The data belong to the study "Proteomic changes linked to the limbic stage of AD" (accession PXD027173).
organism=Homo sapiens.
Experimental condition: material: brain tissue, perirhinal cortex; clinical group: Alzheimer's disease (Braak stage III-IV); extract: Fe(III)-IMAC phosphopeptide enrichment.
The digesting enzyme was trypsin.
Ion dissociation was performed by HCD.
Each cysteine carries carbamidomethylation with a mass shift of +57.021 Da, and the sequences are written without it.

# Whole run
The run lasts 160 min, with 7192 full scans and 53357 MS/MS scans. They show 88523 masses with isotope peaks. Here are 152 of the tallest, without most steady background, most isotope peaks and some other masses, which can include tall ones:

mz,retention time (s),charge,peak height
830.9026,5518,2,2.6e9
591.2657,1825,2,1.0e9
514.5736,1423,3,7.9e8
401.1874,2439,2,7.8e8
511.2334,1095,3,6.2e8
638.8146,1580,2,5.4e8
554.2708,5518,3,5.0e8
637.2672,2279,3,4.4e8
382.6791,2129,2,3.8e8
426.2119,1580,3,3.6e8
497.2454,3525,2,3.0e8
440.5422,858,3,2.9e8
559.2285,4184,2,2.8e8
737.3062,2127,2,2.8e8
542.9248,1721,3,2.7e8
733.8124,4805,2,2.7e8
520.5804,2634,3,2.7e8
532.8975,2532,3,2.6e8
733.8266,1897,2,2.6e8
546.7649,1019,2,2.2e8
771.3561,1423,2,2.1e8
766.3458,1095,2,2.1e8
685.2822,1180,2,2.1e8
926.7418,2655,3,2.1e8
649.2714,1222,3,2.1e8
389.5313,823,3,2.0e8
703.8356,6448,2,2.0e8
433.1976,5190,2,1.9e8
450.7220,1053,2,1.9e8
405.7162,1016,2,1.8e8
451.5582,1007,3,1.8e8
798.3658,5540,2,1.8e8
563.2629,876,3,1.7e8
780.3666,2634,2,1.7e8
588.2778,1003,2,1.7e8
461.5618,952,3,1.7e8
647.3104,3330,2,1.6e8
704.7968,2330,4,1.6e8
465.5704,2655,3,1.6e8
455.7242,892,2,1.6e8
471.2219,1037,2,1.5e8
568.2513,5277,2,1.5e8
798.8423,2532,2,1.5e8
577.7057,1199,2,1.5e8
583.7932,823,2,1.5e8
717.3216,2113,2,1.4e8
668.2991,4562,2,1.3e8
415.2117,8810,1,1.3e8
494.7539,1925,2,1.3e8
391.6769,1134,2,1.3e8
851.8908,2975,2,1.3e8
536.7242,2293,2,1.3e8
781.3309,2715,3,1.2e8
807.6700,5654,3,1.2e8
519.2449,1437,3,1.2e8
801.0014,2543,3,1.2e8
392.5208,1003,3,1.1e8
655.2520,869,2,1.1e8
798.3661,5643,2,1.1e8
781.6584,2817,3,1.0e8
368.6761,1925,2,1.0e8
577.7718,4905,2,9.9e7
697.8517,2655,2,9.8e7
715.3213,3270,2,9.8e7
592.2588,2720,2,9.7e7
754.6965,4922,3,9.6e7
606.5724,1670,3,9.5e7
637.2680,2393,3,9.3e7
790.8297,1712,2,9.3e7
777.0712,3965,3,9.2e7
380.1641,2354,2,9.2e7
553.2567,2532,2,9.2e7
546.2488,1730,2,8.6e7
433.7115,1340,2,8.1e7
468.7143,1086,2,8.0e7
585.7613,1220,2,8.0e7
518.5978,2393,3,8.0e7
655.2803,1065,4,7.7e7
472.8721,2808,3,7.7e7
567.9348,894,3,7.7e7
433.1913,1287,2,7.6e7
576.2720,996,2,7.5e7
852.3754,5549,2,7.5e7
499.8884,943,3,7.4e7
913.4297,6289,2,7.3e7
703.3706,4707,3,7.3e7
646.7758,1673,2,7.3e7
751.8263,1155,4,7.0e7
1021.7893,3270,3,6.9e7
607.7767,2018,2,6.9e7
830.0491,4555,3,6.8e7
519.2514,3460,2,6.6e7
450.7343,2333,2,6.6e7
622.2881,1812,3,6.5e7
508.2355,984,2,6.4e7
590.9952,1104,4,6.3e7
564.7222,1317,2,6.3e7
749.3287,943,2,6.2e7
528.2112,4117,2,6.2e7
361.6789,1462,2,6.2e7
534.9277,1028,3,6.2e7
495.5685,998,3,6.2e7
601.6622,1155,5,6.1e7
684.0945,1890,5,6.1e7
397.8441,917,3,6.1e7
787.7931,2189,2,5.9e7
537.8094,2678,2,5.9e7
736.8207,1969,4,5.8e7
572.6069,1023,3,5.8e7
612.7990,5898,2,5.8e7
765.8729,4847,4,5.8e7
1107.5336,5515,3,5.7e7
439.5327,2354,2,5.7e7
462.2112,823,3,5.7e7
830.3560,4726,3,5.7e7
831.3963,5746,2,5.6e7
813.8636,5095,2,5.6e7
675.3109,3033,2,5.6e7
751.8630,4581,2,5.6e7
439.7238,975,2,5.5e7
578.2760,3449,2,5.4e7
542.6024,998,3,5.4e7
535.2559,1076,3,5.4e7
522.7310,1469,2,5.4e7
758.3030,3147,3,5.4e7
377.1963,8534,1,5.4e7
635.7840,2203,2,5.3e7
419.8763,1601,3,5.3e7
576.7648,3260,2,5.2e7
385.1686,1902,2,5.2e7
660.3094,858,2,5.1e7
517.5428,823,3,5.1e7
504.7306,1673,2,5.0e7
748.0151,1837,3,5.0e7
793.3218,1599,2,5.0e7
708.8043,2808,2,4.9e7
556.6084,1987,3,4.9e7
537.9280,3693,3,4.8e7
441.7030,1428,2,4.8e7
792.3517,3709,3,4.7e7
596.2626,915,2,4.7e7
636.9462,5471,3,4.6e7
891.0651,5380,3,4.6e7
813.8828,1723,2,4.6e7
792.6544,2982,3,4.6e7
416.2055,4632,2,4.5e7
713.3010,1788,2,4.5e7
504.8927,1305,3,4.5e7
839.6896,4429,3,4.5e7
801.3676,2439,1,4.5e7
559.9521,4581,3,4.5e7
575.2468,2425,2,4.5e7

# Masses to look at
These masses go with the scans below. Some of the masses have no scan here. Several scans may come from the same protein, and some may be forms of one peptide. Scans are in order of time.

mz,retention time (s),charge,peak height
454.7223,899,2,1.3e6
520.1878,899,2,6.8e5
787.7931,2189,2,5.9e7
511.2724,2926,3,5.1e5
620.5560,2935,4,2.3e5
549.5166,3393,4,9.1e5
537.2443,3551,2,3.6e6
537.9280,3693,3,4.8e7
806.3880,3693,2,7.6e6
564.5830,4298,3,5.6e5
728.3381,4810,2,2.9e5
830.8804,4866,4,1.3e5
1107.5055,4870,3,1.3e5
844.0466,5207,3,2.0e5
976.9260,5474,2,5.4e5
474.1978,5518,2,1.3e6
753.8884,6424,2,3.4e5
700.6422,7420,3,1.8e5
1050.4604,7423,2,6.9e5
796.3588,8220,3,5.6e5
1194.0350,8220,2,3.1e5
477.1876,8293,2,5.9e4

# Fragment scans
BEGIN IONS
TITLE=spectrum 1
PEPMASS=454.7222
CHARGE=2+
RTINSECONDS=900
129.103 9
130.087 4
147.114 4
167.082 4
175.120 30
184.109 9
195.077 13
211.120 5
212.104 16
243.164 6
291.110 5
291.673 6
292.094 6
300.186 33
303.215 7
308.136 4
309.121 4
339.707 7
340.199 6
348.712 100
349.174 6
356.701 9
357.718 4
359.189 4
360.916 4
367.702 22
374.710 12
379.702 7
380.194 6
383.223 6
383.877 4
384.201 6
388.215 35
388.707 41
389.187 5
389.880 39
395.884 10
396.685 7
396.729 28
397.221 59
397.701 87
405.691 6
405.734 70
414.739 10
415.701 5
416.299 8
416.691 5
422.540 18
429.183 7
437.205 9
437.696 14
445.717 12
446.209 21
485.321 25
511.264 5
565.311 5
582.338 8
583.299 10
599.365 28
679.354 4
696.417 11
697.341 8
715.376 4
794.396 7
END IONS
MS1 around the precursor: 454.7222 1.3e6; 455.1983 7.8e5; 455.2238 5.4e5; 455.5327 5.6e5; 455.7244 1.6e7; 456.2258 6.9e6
Fragment assignments:
  175.12 y1
  303.22 y2
  416.30 y3
  583.30 y4
  697.34 y5
  349.17 y5++
  794.40 y6
  397.70 y6++
  212.10 b2
  485.32 y4-H3PO4
  243.16 y4-H3PO4++
  599.37 y5-H3PO4
  300.19 y5-H3PO4++
  696.42 y6-H3PO4
  348.71 y6-H3PO4++
  389.19 y6-NH3++
  195.08 b2-NH3
  308.14 b3-H2O
  309.12 b3-NH3
  184.11 a2
  405.73 precursor-H3PO4++
  445.72 precursor-H2O++
  446.21 precursor-NH3++
First choice: NPNS[Phospho]LKR, very strong
From: Ephrin type-A receptor 4 (EPHA4, P54764)

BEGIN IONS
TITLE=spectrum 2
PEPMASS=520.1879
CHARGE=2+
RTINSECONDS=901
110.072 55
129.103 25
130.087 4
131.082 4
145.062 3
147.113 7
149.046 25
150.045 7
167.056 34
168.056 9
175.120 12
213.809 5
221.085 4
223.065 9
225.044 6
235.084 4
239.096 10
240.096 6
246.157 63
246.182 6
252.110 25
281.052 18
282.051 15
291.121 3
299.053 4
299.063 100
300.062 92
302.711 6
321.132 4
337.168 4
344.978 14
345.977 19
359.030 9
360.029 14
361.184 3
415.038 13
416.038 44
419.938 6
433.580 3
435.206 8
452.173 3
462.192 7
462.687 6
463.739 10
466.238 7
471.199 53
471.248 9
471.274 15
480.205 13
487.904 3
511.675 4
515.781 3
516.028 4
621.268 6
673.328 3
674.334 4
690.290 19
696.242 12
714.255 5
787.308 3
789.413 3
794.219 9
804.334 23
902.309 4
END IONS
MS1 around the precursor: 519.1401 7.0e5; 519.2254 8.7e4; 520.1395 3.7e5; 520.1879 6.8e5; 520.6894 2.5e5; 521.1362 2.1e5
Fragment assignments:
  175.12 y1
  246.16 y2
  361.18 y3
  621.27 y5
  902.31 y7
  252.11 b2
  794.22 b6
  690.29 y6-H3PO4
  804.33 y7-H3PO4
  235.08 b2-NH3
  321.13 b3-H3PO4
  452.17 b4-H3PO4
  696.24 b6-H3PO4
  471.20 precursor-H3PO4++
  511.68 precursor-NH3++
  110.07 H immonium
First choice: HNS[Phospho]MEDAR, very strong
From: Intraflagellar transport protein 140 homolog (IFT140, Q96RY7)

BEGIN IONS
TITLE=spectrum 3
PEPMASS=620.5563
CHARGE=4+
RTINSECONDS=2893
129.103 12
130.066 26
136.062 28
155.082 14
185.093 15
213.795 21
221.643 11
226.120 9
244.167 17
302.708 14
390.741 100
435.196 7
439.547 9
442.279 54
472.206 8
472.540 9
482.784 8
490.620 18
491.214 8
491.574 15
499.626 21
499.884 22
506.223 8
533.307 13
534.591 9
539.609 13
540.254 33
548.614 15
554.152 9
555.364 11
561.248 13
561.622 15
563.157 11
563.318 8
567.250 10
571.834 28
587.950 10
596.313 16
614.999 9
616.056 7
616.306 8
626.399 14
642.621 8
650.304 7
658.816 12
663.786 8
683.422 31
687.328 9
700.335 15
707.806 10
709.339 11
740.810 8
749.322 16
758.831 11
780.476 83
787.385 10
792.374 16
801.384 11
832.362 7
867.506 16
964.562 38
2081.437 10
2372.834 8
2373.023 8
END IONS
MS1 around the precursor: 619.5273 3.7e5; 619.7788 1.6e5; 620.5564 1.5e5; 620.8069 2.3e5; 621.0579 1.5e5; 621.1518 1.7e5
Fragment assignments:
  442.28 y4
  221.64 y4++
  555.36 y5
  626.40 y6
  683.42 y7
  780.48 y8
  390.74 y8++
  867.51 y9
  964.56 y10
  482.78 y10++
  533.31 y11++
  707.81 b13++
  472.21 b13+++
  567.25 b16+++
  540.25 b5-H3PO4
  658.82 b13-H3PO4++
  709.34 b14-H3PO4++
  749.32 b14-H2O++
  801.38 b16-H3PO4++
  616.06 precursor-H2O++++
  616.31 precursor-NH3++++
  155.08 internal PG
  185.09 internal PS
  226.12 internal PGA
  472.54 b13+++ isotope
First choice: QRDAS[Phospho]PGRGSHGQTPSPGALPLGR, moderate / QRDASPGRGS[Phospho]HGQTPSPGALPLGR, very weak
From: Synapsin-1 (SYN1, P17600)

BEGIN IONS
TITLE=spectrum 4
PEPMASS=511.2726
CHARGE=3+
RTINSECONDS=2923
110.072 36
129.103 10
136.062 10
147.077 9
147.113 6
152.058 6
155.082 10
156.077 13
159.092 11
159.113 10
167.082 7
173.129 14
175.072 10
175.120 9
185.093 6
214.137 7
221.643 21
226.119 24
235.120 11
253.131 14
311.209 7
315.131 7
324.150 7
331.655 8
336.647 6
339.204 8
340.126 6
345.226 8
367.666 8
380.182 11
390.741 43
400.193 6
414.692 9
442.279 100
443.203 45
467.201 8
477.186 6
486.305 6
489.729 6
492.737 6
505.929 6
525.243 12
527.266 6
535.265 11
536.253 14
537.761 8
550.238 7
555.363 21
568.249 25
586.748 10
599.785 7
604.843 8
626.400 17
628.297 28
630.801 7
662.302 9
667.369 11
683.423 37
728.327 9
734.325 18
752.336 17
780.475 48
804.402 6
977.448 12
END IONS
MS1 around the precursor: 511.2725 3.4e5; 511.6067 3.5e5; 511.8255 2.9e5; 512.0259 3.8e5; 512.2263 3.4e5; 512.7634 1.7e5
Fragment assignments:
  175.12 y1
  345.23 y3
  442.28 y4
  221.64 y4++
  555.36 y5
  626.40 y6
  683.42 y7
  780.48 y8
  390.74 y8++
  467.20 b5
  568.25 b6
  752.34 b8
  977.45 b11
  550.24 b6-H2O
  324.15 b7-H2O++
  734.33 b8-H2O
  367.67 b8-H2O++
  155.08 internal PG
  167.08 internal PS-H2O
  185.09 internal PS
  226.12 internal PGA
  339.20 internal PGAL
  110.07 H immonium
First choice: GSHGQTPSPGALPLGR, very strong
From: Synapsin-1 (SYN1, P17600)

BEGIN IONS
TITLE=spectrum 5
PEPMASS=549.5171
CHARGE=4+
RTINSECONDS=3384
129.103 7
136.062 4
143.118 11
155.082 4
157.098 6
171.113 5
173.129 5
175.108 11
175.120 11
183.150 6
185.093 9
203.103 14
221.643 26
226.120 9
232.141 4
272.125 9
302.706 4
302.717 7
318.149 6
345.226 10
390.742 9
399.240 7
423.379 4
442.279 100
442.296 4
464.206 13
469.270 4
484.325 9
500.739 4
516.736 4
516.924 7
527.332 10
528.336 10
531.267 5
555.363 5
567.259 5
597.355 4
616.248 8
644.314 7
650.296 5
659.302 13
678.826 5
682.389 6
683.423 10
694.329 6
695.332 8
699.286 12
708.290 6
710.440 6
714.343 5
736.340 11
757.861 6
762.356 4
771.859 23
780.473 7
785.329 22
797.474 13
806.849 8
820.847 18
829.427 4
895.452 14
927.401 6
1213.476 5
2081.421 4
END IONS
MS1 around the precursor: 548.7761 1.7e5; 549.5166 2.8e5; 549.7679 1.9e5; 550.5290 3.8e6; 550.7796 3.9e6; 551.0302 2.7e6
Relative to scan 4, this peptide measures about 663.24 Da heavier. The peaks in common include scan 4's y1, y3, y4, y4++, y5, y7, y8 and y8++.
Fragment assignments:
  175.12 y1
  232.14 y2
  345.23 y3
  442.28 y4
  221.64 y4++
  555.36 y5
  683.42 y7
  780.47 y8
  390.74 y8++
  616.25 b12++
  708.29 b14++
  785.33 b16++
  820.85 b17++
  516.74 b11-H3PO4++
  1213.48 b12-H2O
  567.26 b12-H3PO4++
  659.30 b14-H3PO4++
  699.29 b14-H2O++
  736.34 b16-H3PO4++
  771.86 b17-H3PO4++
  143.12 internal LG-CO
  155.08 internal PG
  157.10 internal PS-CO
  171.11 internal LG
  185.09 internal PS
  226.12 internal PGA
First choice: DAS[Phospho]PGRGSHGQTPSPGALPLGR, moderate / DASPGRGS[Phospho]HGQTPSPGALPLGR, very weak
From: Synapsin-1 (SYN1, P17600)

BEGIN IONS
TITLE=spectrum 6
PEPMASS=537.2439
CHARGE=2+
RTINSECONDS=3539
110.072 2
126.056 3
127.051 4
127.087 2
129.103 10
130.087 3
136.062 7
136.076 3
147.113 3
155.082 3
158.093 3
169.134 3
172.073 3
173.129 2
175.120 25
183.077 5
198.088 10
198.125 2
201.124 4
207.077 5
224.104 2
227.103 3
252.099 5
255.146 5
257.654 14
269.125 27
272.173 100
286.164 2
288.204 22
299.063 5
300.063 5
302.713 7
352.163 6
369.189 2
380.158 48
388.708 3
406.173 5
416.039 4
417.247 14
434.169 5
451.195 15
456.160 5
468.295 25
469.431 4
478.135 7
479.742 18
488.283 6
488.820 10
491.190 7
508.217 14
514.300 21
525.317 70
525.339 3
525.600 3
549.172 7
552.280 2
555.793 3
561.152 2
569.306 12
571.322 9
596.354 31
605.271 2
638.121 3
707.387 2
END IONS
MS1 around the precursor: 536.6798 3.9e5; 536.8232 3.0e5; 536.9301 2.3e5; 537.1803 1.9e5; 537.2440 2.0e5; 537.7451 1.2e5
Fragment assignments:
  175.12 y1
  272.17 y2
  468.30 y4
  525.32 y5
  596.35 y6
  183.08 b2
  478.14 b4
  549.17 b5
  158.09 y1-NH3
  255.15 y2-NH3
  707.39 y7-NH3
  252.10 b3-H3PO4
  380.16 b4-H3PO4
  451.20 b5-H3PO4
  508.22 b6-H3PO4
  605.27 b7-H3PO4
  155.08 a2
First choice: [Gln->pyro-Glu]-QAS[Phospho]QAGPVPR, very strong
From: Synapsin-1 (SYN1, P17600)

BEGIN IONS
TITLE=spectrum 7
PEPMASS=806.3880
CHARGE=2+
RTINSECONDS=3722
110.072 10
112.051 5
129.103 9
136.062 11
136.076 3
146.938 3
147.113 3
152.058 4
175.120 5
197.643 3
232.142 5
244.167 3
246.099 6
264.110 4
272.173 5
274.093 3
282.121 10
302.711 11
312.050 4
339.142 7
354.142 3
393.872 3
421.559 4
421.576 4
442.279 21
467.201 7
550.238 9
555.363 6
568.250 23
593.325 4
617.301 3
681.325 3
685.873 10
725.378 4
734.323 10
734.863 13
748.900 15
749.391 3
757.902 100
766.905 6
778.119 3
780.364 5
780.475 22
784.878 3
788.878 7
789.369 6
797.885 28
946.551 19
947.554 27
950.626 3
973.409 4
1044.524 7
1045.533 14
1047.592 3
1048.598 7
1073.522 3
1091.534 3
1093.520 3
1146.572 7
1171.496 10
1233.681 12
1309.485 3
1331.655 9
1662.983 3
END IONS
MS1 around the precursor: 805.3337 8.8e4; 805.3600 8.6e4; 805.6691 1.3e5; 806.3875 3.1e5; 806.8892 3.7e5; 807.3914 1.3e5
Relative to scan 4, the neutral mass is about 79.97 Da heavier. Shared peaks include scan 4's b5, b6, y1, y4, y5 and y8.
Fragment assignments:
  175.12 y1
  232.14 y2
  442.28 y4
  555.36 y5
  780.48 y8
  1044.52 y10
  282.12 b3
  339.14 b4
  467.20 b5
  568.25 b6
  946.55 y10-H3PO4
  1047.59 y11-H3PO4
  264.11 b3-H2O
  550.24 b6-H2O
  734.32 b8-H3PO4
  110.07 H immonium
First choice: GSHGQTPS[Phospho]PGALPLGR, very strong
From: Synapsin-1 (SYN1, P17600)

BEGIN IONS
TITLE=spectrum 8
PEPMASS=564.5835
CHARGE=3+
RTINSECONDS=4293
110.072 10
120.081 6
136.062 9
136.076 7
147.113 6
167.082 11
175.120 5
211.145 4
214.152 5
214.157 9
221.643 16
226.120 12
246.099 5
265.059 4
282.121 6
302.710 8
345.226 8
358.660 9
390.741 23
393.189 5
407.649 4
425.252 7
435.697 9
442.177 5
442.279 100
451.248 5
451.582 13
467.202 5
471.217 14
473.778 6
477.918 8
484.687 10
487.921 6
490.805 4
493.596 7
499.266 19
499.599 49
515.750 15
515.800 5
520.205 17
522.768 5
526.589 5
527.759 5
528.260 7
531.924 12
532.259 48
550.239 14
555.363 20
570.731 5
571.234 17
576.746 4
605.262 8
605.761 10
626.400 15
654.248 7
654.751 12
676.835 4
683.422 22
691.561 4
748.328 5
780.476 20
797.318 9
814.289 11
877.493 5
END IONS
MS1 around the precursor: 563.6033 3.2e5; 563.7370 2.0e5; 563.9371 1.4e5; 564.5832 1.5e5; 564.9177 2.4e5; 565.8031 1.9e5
Relative to scan 7, the neutral mass is about 79.97 Da heavier. Recurring here: scan 7's b3, b5, y1, y4, y5 and y8.
Fragment assignments:
  175.12 y1
  345.23 y3
  442.28 y4
  221.64 y4++
  555.36 y5
  626.40 y6
  683.42 y7
  780.48 y8
  390.74 y8++
  522.77 y10++
  282.12 b3
  467.20 b5
  425.25 y4-NH3
  473.78 y10-H3PO4++
  550.24 b6-H3PO4
  814.29 b8-H3PO4
  407.65 b8-H3PO4++
  484.69 b10-H3PO4++
  520.21 b11-H3PO4++
  576.75 b12-H3PO4++
  531.92 precursor-H3PO4+++
  211.15 internal LP
  226.12 internal PGA
  265.06 internal PS[Phospho]
  110.07 H immonium
First choice: GSHGQT[Phospho]PS[Phospho]PGALPLGR, very strong
From: Synapsin-1 (SYN1, P17600)

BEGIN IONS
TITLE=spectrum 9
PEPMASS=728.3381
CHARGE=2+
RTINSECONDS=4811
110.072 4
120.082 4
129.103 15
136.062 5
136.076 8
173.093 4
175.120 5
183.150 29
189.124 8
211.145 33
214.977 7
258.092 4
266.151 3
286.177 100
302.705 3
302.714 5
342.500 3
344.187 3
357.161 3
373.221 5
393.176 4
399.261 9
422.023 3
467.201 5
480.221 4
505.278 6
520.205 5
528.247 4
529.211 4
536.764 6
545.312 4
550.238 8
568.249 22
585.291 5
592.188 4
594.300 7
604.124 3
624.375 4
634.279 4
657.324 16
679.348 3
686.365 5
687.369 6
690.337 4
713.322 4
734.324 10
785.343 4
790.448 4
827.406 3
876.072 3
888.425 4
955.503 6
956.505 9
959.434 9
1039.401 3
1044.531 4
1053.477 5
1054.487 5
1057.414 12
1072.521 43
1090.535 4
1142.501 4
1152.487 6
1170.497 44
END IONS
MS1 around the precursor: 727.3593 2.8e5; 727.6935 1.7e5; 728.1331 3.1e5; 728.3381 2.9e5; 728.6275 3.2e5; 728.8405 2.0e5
Relative to scan 7, this peptide measures about 156.10 Da lighter. Shared peaks include scan 7's b5 and b6. Moved by the same mass: that scan's y4 to 286.18 (y3 here), y5 to 399.26 (y4 here), y8 to 624.38 (y7 here), y10 to 888.43 (y9 here).
Fragment assignments:
  189.12 y2
  286.18 y3
  399.26 y4
  624.38 y7
  888.43 y9
  467.20 b5
  568.25 b6
  1057.41 b11
  529.21 b11++
  1170.50 b12
  634.28 b13++
  790.45 y9-H3PO4
  550.24 b6-H2O
  734.32 b8-H3PO4
  959.43 b11-H3PO4
  1039.40 b11-H2O
  480.22 b11-H3PO4++
  520.21 b11-H2O++
  1072.52 b12-H3PO4
  1152.49 b12-H2O
  536.76 b12-H3PO4++
  585.29 b13-H3PO4++
  1142.50 a12
  679.35 precursor-H3PO4++
  183.15 internal LP-CO
  211.15 internal LP
  110.07 H immonium
First choice: GSHGQTPS[Phospho]PGALPLG, strong
From: Synapsin-1 (SYN1, P17600)

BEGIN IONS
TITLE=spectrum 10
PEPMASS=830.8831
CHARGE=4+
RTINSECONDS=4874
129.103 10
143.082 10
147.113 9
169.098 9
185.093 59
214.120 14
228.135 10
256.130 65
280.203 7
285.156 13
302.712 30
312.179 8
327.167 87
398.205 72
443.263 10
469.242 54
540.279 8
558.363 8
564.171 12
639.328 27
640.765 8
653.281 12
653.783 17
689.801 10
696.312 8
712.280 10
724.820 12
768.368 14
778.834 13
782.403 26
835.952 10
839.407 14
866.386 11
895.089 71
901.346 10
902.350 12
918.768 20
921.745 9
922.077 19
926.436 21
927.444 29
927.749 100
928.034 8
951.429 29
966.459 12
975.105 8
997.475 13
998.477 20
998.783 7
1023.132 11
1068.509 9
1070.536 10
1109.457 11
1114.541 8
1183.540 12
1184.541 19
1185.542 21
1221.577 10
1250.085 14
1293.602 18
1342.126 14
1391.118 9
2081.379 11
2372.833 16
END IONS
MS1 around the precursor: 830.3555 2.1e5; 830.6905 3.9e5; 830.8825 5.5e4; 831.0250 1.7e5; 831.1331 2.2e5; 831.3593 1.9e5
Fragment assignments:
  147.11 y1
  558.36 y5
  866.39 y24+++
  1391.12 y26++
  927.75 y26+++
  951.43 y27+++
  975.11 y28+++
  998.78 y29+++
  185.09 b2
  256.13 b3
  327.17 b4
  398.21 b5
  469.24 b6
  540.28 b7
  926.44 b21++
  129.10 y1-H2O
  1114.54 y10-H3PO4
  1221.58 y23-H3PO4++
  1250.09 y24-H3PO4++
  1293.60 y25-H3PO4++
  1342.13 y26-H3PO4++
  228.14 a3
  143.08 internal AA
  169.10 internal AP
  214.12 internal AAA
  285.16 internal AAAA
First choice: [Acetyl]-AAAAAAAPSGGGGGGEEERLEEKS[Phospho]EDQDLQGLK, strong
From: Isoform B of Methyl-CpG-binding protein 2 (MECP2, P51608-2)

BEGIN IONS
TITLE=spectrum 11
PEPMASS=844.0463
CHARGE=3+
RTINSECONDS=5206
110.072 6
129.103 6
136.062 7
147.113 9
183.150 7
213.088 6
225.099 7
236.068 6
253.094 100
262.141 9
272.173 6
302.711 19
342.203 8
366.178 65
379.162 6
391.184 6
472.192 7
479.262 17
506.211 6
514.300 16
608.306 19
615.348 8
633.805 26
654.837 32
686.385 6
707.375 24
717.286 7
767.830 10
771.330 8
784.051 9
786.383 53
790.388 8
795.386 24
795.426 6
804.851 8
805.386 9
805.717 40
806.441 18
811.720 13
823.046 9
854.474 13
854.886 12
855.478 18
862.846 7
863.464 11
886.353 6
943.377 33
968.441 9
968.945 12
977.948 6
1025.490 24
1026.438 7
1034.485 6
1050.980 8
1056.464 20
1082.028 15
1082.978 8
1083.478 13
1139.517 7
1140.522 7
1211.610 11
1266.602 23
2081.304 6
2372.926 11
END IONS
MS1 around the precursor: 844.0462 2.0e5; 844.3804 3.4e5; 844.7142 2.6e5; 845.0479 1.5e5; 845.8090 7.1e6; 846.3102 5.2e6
Fragment assignments:
  147.11 y1
  262.14 y2
  391.18 y3
  506.21 y4
  771.33 y6
  886.35 y7
  943.38 y8
  472.19 y8++
  1056.46 y9
  1266.60 y11
  633.81 y11++
  862.85 y15++
  1026.44 y18++
  1082.98 y19++
  1139.52 y20++
  253.09 b2
  366.18 b3
  479.26 b4
  608.31 b5
  707.38 b6
  806.44 b7
  863.46 b8
  129.10 y1-H2O
  1050.98 y19-CH4SO++
  225.10 a2
  342.20 internal IEV
  110.07 H immonium
  1083.48 y19++ isotope
First choice: DHIIEVVGSS[Phospho]M[Oxidation]PLIGDHQDEDK, weak / DHIIEVVGS[Phospho]SM[Oxidation]PLIGDHQDEDK, weak
From: Synapsin-1 (SYN1, P17600)

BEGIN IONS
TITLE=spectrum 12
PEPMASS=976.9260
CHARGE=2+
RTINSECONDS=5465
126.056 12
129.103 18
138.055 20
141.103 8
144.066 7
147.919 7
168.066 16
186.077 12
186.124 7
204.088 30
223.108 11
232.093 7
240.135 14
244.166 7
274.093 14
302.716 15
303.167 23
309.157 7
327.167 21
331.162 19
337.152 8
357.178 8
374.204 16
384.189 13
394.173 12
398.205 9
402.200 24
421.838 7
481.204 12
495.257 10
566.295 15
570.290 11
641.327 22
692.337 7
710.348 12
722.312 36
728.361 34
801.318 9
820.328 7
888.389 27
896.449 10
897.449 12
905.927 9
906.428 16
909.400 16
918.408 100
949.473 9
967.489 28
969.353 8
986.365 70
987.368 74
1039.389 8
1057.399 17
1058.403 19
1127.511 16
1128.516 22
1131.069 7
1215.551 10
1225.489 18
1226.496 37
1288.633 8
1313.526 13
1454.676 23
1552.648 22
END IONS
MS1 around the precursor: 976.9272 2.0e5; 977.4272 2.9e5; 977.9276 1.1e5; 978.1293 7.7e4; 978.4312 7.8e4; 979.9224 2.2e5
Fragment assignments:
  223.11 y2
  337.15 y4
  394.17 y5
  481.20 y6
  722.31 y9
  986.37 y11
  1057.40 y12
  1225.49 y14
  232.09 b3
  331.16 b4
  402.20 b5
  570.29 b7
  641.33 b8
  728.36 b9
  896.45 b11
  967.49 b12
  888.39 y11-H3PO4
  1039.39 y12-H2O
  1127.51 y14-H3PO4
  384.19 b5-H2O
  710.35 b9-H2O
  949.47 b12-H2O
  303.17 a4
  374.20 a5
  240.14 internal APA
  327.17 internal PAAS
  495.26 internal PAASPA
  987.37 y11 isotope
  1058.40 y12 isotope
  1128.52 y14-H3PO4 isotope
First choice: SSGVAPAASPAAPS[Phospho]PGSSGGGGF, very strong
From: Synapsin-1 (SYN1, P17600)

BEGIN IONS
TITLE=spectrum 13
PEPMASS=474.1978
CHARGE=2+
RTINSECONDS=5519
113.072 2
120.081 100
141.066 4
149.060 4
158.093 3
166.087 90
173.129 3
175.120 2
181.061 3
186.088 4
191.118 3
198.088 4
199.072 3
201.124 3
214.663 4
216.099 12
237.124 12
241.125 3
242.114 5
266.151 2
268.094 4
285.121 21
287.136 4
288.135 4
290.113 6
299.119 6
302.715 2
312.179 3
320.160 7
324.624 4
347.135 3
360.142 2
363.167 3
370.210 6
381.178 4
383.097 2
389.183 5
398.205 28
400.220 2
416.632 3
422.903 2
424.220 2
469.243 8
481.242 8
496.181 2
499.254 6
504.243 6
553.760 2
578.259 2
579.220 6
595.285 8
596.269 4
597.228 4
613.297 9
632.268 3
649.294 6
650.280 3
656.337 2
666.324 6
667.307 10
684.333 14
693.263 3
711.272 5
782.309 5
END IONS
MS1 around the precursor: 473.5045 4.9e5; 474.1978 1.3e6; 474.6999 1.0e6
Fragment assignments:
  166.09 y1
  237.12 y2
  216.10 b2
  383.10 b3
  496.18 b4
  597.23 b5
  711.27 b6
  782.31 b7
  198.09 b2-H2O
  199.07 b2-NH3
  285.12 b3-H3PO4
  398.21 b4-H3PO4
  499.25 b5-H3PO4
  579.22 b5-H2O
  613.30 b6-H3PO4
  693.26 b6-H2O
  684.33 b7-H3PO4
  158.09 internal NA-CO
  186.09 internal NA
  287.14 internal TNA
  400.22 internal LTNA
  120.08 F immonium
First choice: SQS[Phospho]LTNAF, very strong
From: Synapsin-1 (SYN1, P17600) (or a close relative)

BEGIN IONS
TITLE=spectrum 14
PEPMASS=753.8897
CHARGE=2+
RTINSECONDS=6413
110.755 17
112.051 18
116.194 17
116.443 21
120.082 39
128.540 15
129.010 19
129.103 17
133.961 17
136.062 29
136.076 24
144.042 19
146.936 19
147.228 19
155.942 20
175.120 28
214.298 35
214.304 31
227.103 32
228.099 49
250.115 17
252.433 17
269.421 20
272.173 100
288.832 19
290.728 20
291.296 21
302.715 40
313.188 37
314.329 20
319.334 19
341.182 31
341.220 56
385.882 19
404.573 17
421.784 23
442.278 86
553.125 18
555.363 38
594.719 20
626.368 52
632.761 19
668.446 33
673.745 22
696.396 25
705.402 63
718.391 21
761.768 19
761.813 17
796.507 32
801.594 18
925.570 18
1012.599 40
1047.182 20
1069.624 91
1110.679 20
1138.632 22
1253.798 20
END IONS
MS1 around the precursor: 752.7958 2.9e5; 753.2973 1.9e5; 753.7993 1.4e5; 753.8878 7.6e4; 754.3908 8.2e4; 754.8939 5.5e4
Fragment assignments:
  175.12 y1
  272.17 y2
  442.28 y4
  555.36 y5
  668.45 y6
  796.51 y7
  228.10 b3-H3PO4
  341.18 b4-H3PO4
First choice: S[Phospho]ASLGSQQLLGLPR, weak / SAS[Phospho]LGSQQLLGLPR, very weak / SASLGS[Phospho]QQLLGLPR, very weak
From: Netrin receptor UNC5B (UNC5B, Q8IZJ1)

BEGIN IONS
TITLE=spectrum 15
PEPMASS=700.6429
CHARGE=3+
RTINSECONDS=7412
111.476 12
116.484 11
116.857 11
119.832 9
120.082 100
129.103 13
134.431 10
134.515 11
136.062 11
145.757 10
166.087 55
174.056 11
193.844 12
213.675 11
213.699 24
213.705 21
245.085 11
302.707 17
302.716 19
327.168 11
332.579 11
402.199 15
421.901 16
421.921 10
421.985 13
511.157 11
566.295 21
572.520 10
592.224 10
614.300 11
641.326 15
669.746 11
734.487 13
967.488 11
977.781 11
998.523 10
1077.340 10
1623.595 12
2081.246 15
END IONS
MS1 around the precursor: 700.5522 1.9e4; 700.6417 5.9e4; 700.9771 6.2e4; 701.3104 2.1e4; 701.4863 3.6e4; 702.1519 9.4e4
Fragment assignments:
  166.09 y1
  402.20 b5
  641.33 b8
  967.49 b12
  327.17 internal PAAS
  120.08 F immonium
First choice: SSGVAPAASPAAPS[Phospho]PGSSGGGGFF, weak / SSGVAPAASPAAPSPGSS[Phospho]GGGGFF, very weak / SSGVAPAASPAAPSPGS[Phospho]SGGGGFF, very weak
From: Synapsin-1 (SYN1, P17600), if the peptide is right

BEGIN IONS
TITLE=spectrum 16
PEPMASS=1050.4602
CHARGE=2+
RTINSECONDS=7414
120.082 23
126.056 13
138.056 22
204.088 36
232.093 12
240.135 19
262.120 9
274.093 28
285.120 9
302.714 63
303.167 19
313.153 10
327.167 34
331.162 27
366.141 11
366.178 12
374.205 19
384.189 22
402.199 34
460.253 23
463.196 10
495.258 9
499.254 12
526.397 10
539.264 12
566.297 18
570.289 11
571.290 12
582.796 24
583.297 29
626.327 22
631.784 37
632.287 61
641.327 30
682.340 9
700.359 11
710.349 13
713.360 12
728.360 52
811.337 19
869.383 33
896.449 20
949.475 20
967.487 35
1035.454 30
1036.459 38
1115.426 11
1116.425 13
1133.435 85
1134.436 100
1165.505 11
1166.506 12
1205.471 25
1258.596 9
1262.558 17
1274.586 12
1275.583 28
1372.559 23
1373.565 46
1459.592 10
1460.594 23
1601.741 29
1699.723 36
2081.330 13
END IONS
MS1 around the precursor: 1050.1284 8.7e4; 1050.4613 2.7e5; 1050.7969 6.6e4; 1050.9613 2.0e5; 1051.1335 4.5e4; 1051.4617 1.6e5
Against scan 12, the neutral mass is about 147.07 Da heavier. Recurring here: that scan's b3, b4, b5, b7, b8, b9, b11 and b12. Moved by the same mass: that scan's y9 to 869.38 (y10 here), y11 to 1133.44 (y12 here), y14 to 1372.56 (y15 here).
Fragment assignments:
  313.15 y2
  869.38 y10
  1133.44 y12
  1372.56 y15
  1459.59 y16
  232.09 b3
  331.16 b4
  402.20 b5
  499.25 b6
  570.29 b7
  641.33 b8
  728.36 b9
  896.45 b11
  967.49 b12
  1035.45 y12-H3PO4
  1115.43 y12-H2O
  1274.59 y15-H3PO4
  384.19 b5-H2O
  710.35 b9-H2O
  949.48 b12-H2O
  303.17 a4
  374.21 a5
  240.14 internal APA
  262.12 internal GGF
  327.17 internal PAAS
  495.26 internal PAASPA
  120.08 F immonium
  1036.46 y12-H3PO4 isotope
  1116.43 y12-H2O isotope
  1134.44 y12 isotope
First choice: SSGVAPAASPAAPS[Phospho]PGSSGGGGFF, strong
From: Synapsin-1 (SYN1, P17600)

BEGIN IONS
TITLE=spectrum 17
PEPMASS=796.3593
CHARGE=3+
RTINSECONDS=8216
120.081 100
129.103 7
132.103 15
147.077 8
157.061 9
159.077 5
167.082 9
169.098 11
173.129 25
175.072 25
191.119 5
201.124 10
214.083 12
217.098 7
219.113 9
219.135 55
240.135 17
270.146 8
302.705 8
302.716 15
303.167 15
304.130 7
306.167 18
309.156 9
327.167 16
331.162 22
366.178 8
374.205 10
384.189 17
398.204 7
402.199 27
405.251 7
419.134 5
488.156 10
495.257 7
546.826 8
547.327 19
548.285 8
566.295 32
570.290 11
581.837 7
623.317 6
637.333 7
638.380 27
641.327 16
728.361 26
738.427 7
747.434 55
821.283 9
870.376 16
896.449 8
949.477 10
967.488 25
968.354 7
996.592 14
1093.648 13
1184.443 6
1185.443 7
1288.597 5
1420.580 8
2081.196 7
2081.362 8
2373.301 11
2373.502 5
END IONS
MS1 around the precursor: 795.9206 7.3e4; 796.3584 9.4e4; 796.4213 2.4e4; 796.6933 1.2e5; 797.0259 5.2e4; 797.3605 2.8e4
Fragment assignments:
  132.10 y1
  219.14 y2
  306.17 y3
  1420.58 y15
  175.07 b2
  331.16 b4
  402.20 b5
  570.29 b7
  641.33 b8
  728.36 b9
  896.45 b11
  967.49 b12
  201.12 y2-H2O
  157.06 b2-H2O
  214.08 b3-H2O
  384.19 b5-H2O
  623.32 b8-H2O
  949.48 b12-H2O
  147.08 a2
  303.17 a4
  374.21 a5
  159.08 internal AS
  169.10 internal AP
  240.14 internal APA
  327.17 internal PAAS
  419.13 internal PS[Phospho]PG
  495.26 internal PAASPA
  120.08 F immonium
First choice: SSGVAPAASPAAPS[Phospho]PGSSGGGGFFSSL, weak / SSGVAPAASPAAPSPGSS[Phospho]GGGGFFSSL, very weak / SSGVAPAASPAAPSPGS[Phospho]SGGGGFFSSL, very weak
From: Synapsin-1 (SYN1, P17600)

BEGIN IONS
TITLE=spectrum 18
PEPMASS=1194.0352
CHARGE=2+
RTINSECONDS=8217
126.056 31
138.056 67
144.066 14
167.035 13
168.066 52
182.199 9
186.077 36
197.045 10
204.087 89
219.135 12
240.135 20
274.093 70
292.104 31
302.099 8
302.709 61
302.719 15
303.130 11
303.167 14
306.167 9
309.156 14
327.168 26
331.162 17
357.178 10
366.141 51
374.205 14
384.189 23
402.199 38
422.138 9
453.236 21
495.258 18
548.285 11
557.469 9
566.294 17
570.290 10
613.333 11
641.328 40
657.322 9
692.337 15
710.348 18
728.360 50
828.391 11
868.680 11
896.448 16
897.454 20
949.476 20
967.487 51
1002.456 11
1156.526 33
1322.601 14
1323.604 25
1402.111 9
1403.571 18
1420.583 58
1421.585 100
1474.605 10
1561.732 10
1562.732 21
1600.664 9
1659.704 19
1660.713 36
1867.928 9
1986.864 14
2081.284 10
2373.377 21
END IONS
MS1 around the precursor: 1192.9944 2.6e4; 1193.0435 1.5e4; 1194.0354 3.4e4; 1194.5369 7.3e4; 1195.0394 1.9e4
Relative to scan 16, this peptide measures about 287.15 Da heavier. Recurring here: scan 16's b4, b5, b7, b8, b9, b11 and b12. Shifted by that mass: that scan's y10 to 1156.53 (y13 here), y12 to 1420.58 (y15 here), y15 to 1659.70 (y18 here).
Fragment assignments:
  219.14 y2
  306.17 y3
  453.24 y4
  657.32 y6
  828.39 y9
  1002.46 y11
  1156.53 y13
  1420.58 y15
  1659.70 y18
  331.16 b4
  402.20 b5
  570.29 b7
  641.33 b8
  728.36 b9
  896.45 b11
  967.49 b12
  1322.60 y15-H3PO4
  1561.73 y18-H3PO4
  384.19 b5-H2O
  710.35 b9-H2O
  949.48 b12-H2O
  303.17 a4
  374.21 a5
  613.33 a8
  240.14 internal APA
  327.17 internal PAAS
  495.26 internal PAASPA
  1421.59 y15 isotope
  1660.71 y18 isotope
First choice: SSGVAPAASPAAPS[Phospho]PGSSGGGGFFSSL, very strong
From: Synapsin-1 (SYN1, P17600)

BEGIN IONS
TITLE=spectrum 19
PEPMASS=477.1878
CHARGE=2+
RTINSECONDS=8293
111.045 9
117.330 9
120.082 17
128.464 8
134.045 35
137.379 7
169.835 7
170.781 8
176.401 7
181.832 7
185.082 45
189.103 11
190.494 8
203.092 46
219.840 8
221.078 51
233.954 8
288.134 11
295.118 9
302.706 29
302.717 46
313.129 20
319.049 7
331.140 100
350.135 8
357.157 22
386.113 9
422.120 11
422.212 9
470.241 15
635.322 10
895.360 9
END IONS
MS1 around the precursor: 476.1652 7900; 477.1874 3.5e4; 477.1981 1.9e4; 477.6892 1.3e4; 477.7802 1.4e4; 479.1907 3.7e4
Fragment assignments:
  134.05 y1
  221.08 y2
  386.11 b3
  350.14 y3-H2O
  288.13 b3-H3PO4
  635.32 b6-H3PO4
  120.08 F immonium
First choice: S[Phospho]FASLFSD, moderate / SFAS[Phospho]LFSD, very weak
From: Synapsin-1 (SYN1, P17600) (or a close relative)

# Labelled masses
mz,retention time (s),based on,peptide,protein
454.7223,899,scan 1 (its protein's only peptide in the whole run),NPNS[Phospho]LKR,EPHA4 (rests on one peptide)
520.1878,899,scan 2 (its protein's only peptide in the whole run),HNS[Phospho]MEDAR,IFT140 (rests on one peptide)
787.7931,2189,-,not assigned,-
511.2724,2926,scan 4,GSHGQTPSPGALPLGR,SYN1
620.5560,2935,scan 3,QRDAS[Phospho]PGRGSHGQTPSPGALPLGR (site uncertain),SYN1
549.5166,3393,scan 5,DAS[Phospho]PGRGSHGQTPSPGALPLGR (site uncertain),SYN1
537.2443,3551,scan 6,[Gln->pyro-Glu]-QAS[Phospho]QAGPVPR,SYN1
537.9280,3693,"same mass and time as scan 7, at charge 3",GSHGQTPS[Phospho]PGALPLGR,SYN1
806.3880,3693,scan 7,GSHGQTPS[Phospho]PGALPLGR,SYN1
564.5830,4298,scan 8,GSHGQT[Phospho]PS[Phospho]PGALPLGR,SYN1
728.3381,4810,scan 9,GSHGQTPS[Phospho]PGALPLG,SYN1
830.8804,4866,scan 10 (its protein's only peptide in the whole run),[Acetyl]-AAAAAAAPSGGGGGGEEERLEEKS[Phospho]EDQDLQGLK,MECP2 (rests on one peptide)
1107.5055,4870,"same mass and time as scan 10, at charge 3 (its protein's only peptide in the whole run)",[Acetyl]-AAAAAAAPSGGGGGGEEERLEEKS[Phospho]EDQDLQGLK,MECP2 (rests on one peptide)
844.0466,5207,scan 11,DHIIEVVGSS[Phospho]M[Oxidation]PLIGDHQDEDK (site uncertain),SYN1
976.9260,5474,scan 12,SSGVAPAASPAAPS[Phospho]PGSSGGGGF,SYN1
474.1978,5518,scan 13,SQS[Phospho]LTNAF,SYN1 (or a close relative)
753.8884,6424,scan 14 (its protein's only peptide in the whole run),S[Phospho]ASLGSQQLLGLPR (site uncertain),UNC5B (rests on one peptide)
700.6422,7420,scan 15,SSGVAPAASPAAPS[Phospho]PGSSGGGGFF (only a guess),"SYN1, if the peptide is right"
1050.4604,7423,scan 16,SSGVAPAASPAAPS[Phospho]PGSSGGGGFF,SYN1
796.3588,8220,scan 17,SSGVAPAASPAAPS[Phospho]PGSSGGGGFFSSL (site uncertain),SYN1
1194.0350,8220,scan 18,SSGVAPAASPAAPS[Phospho]PGSSGGGGFFSSL,SYN1
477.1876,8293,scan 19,S[Phospho]FASLFSD (site uncertain),SYN1 (or a close relative)

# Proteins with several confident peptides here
- Scans 3, 4, 5, 6, 7, 8, 9, 11, 12, 13, 16, 17, 18 and 19: 11 peptides of Synapsin-1 (SYN1, P17600). These scans cover residues 54-80, 382-403, 423-446, 603-612, 663-670 and 698-705 of its 705 residues. 2 of the peptides could also come from a close relative. Scan 15 may belong here too.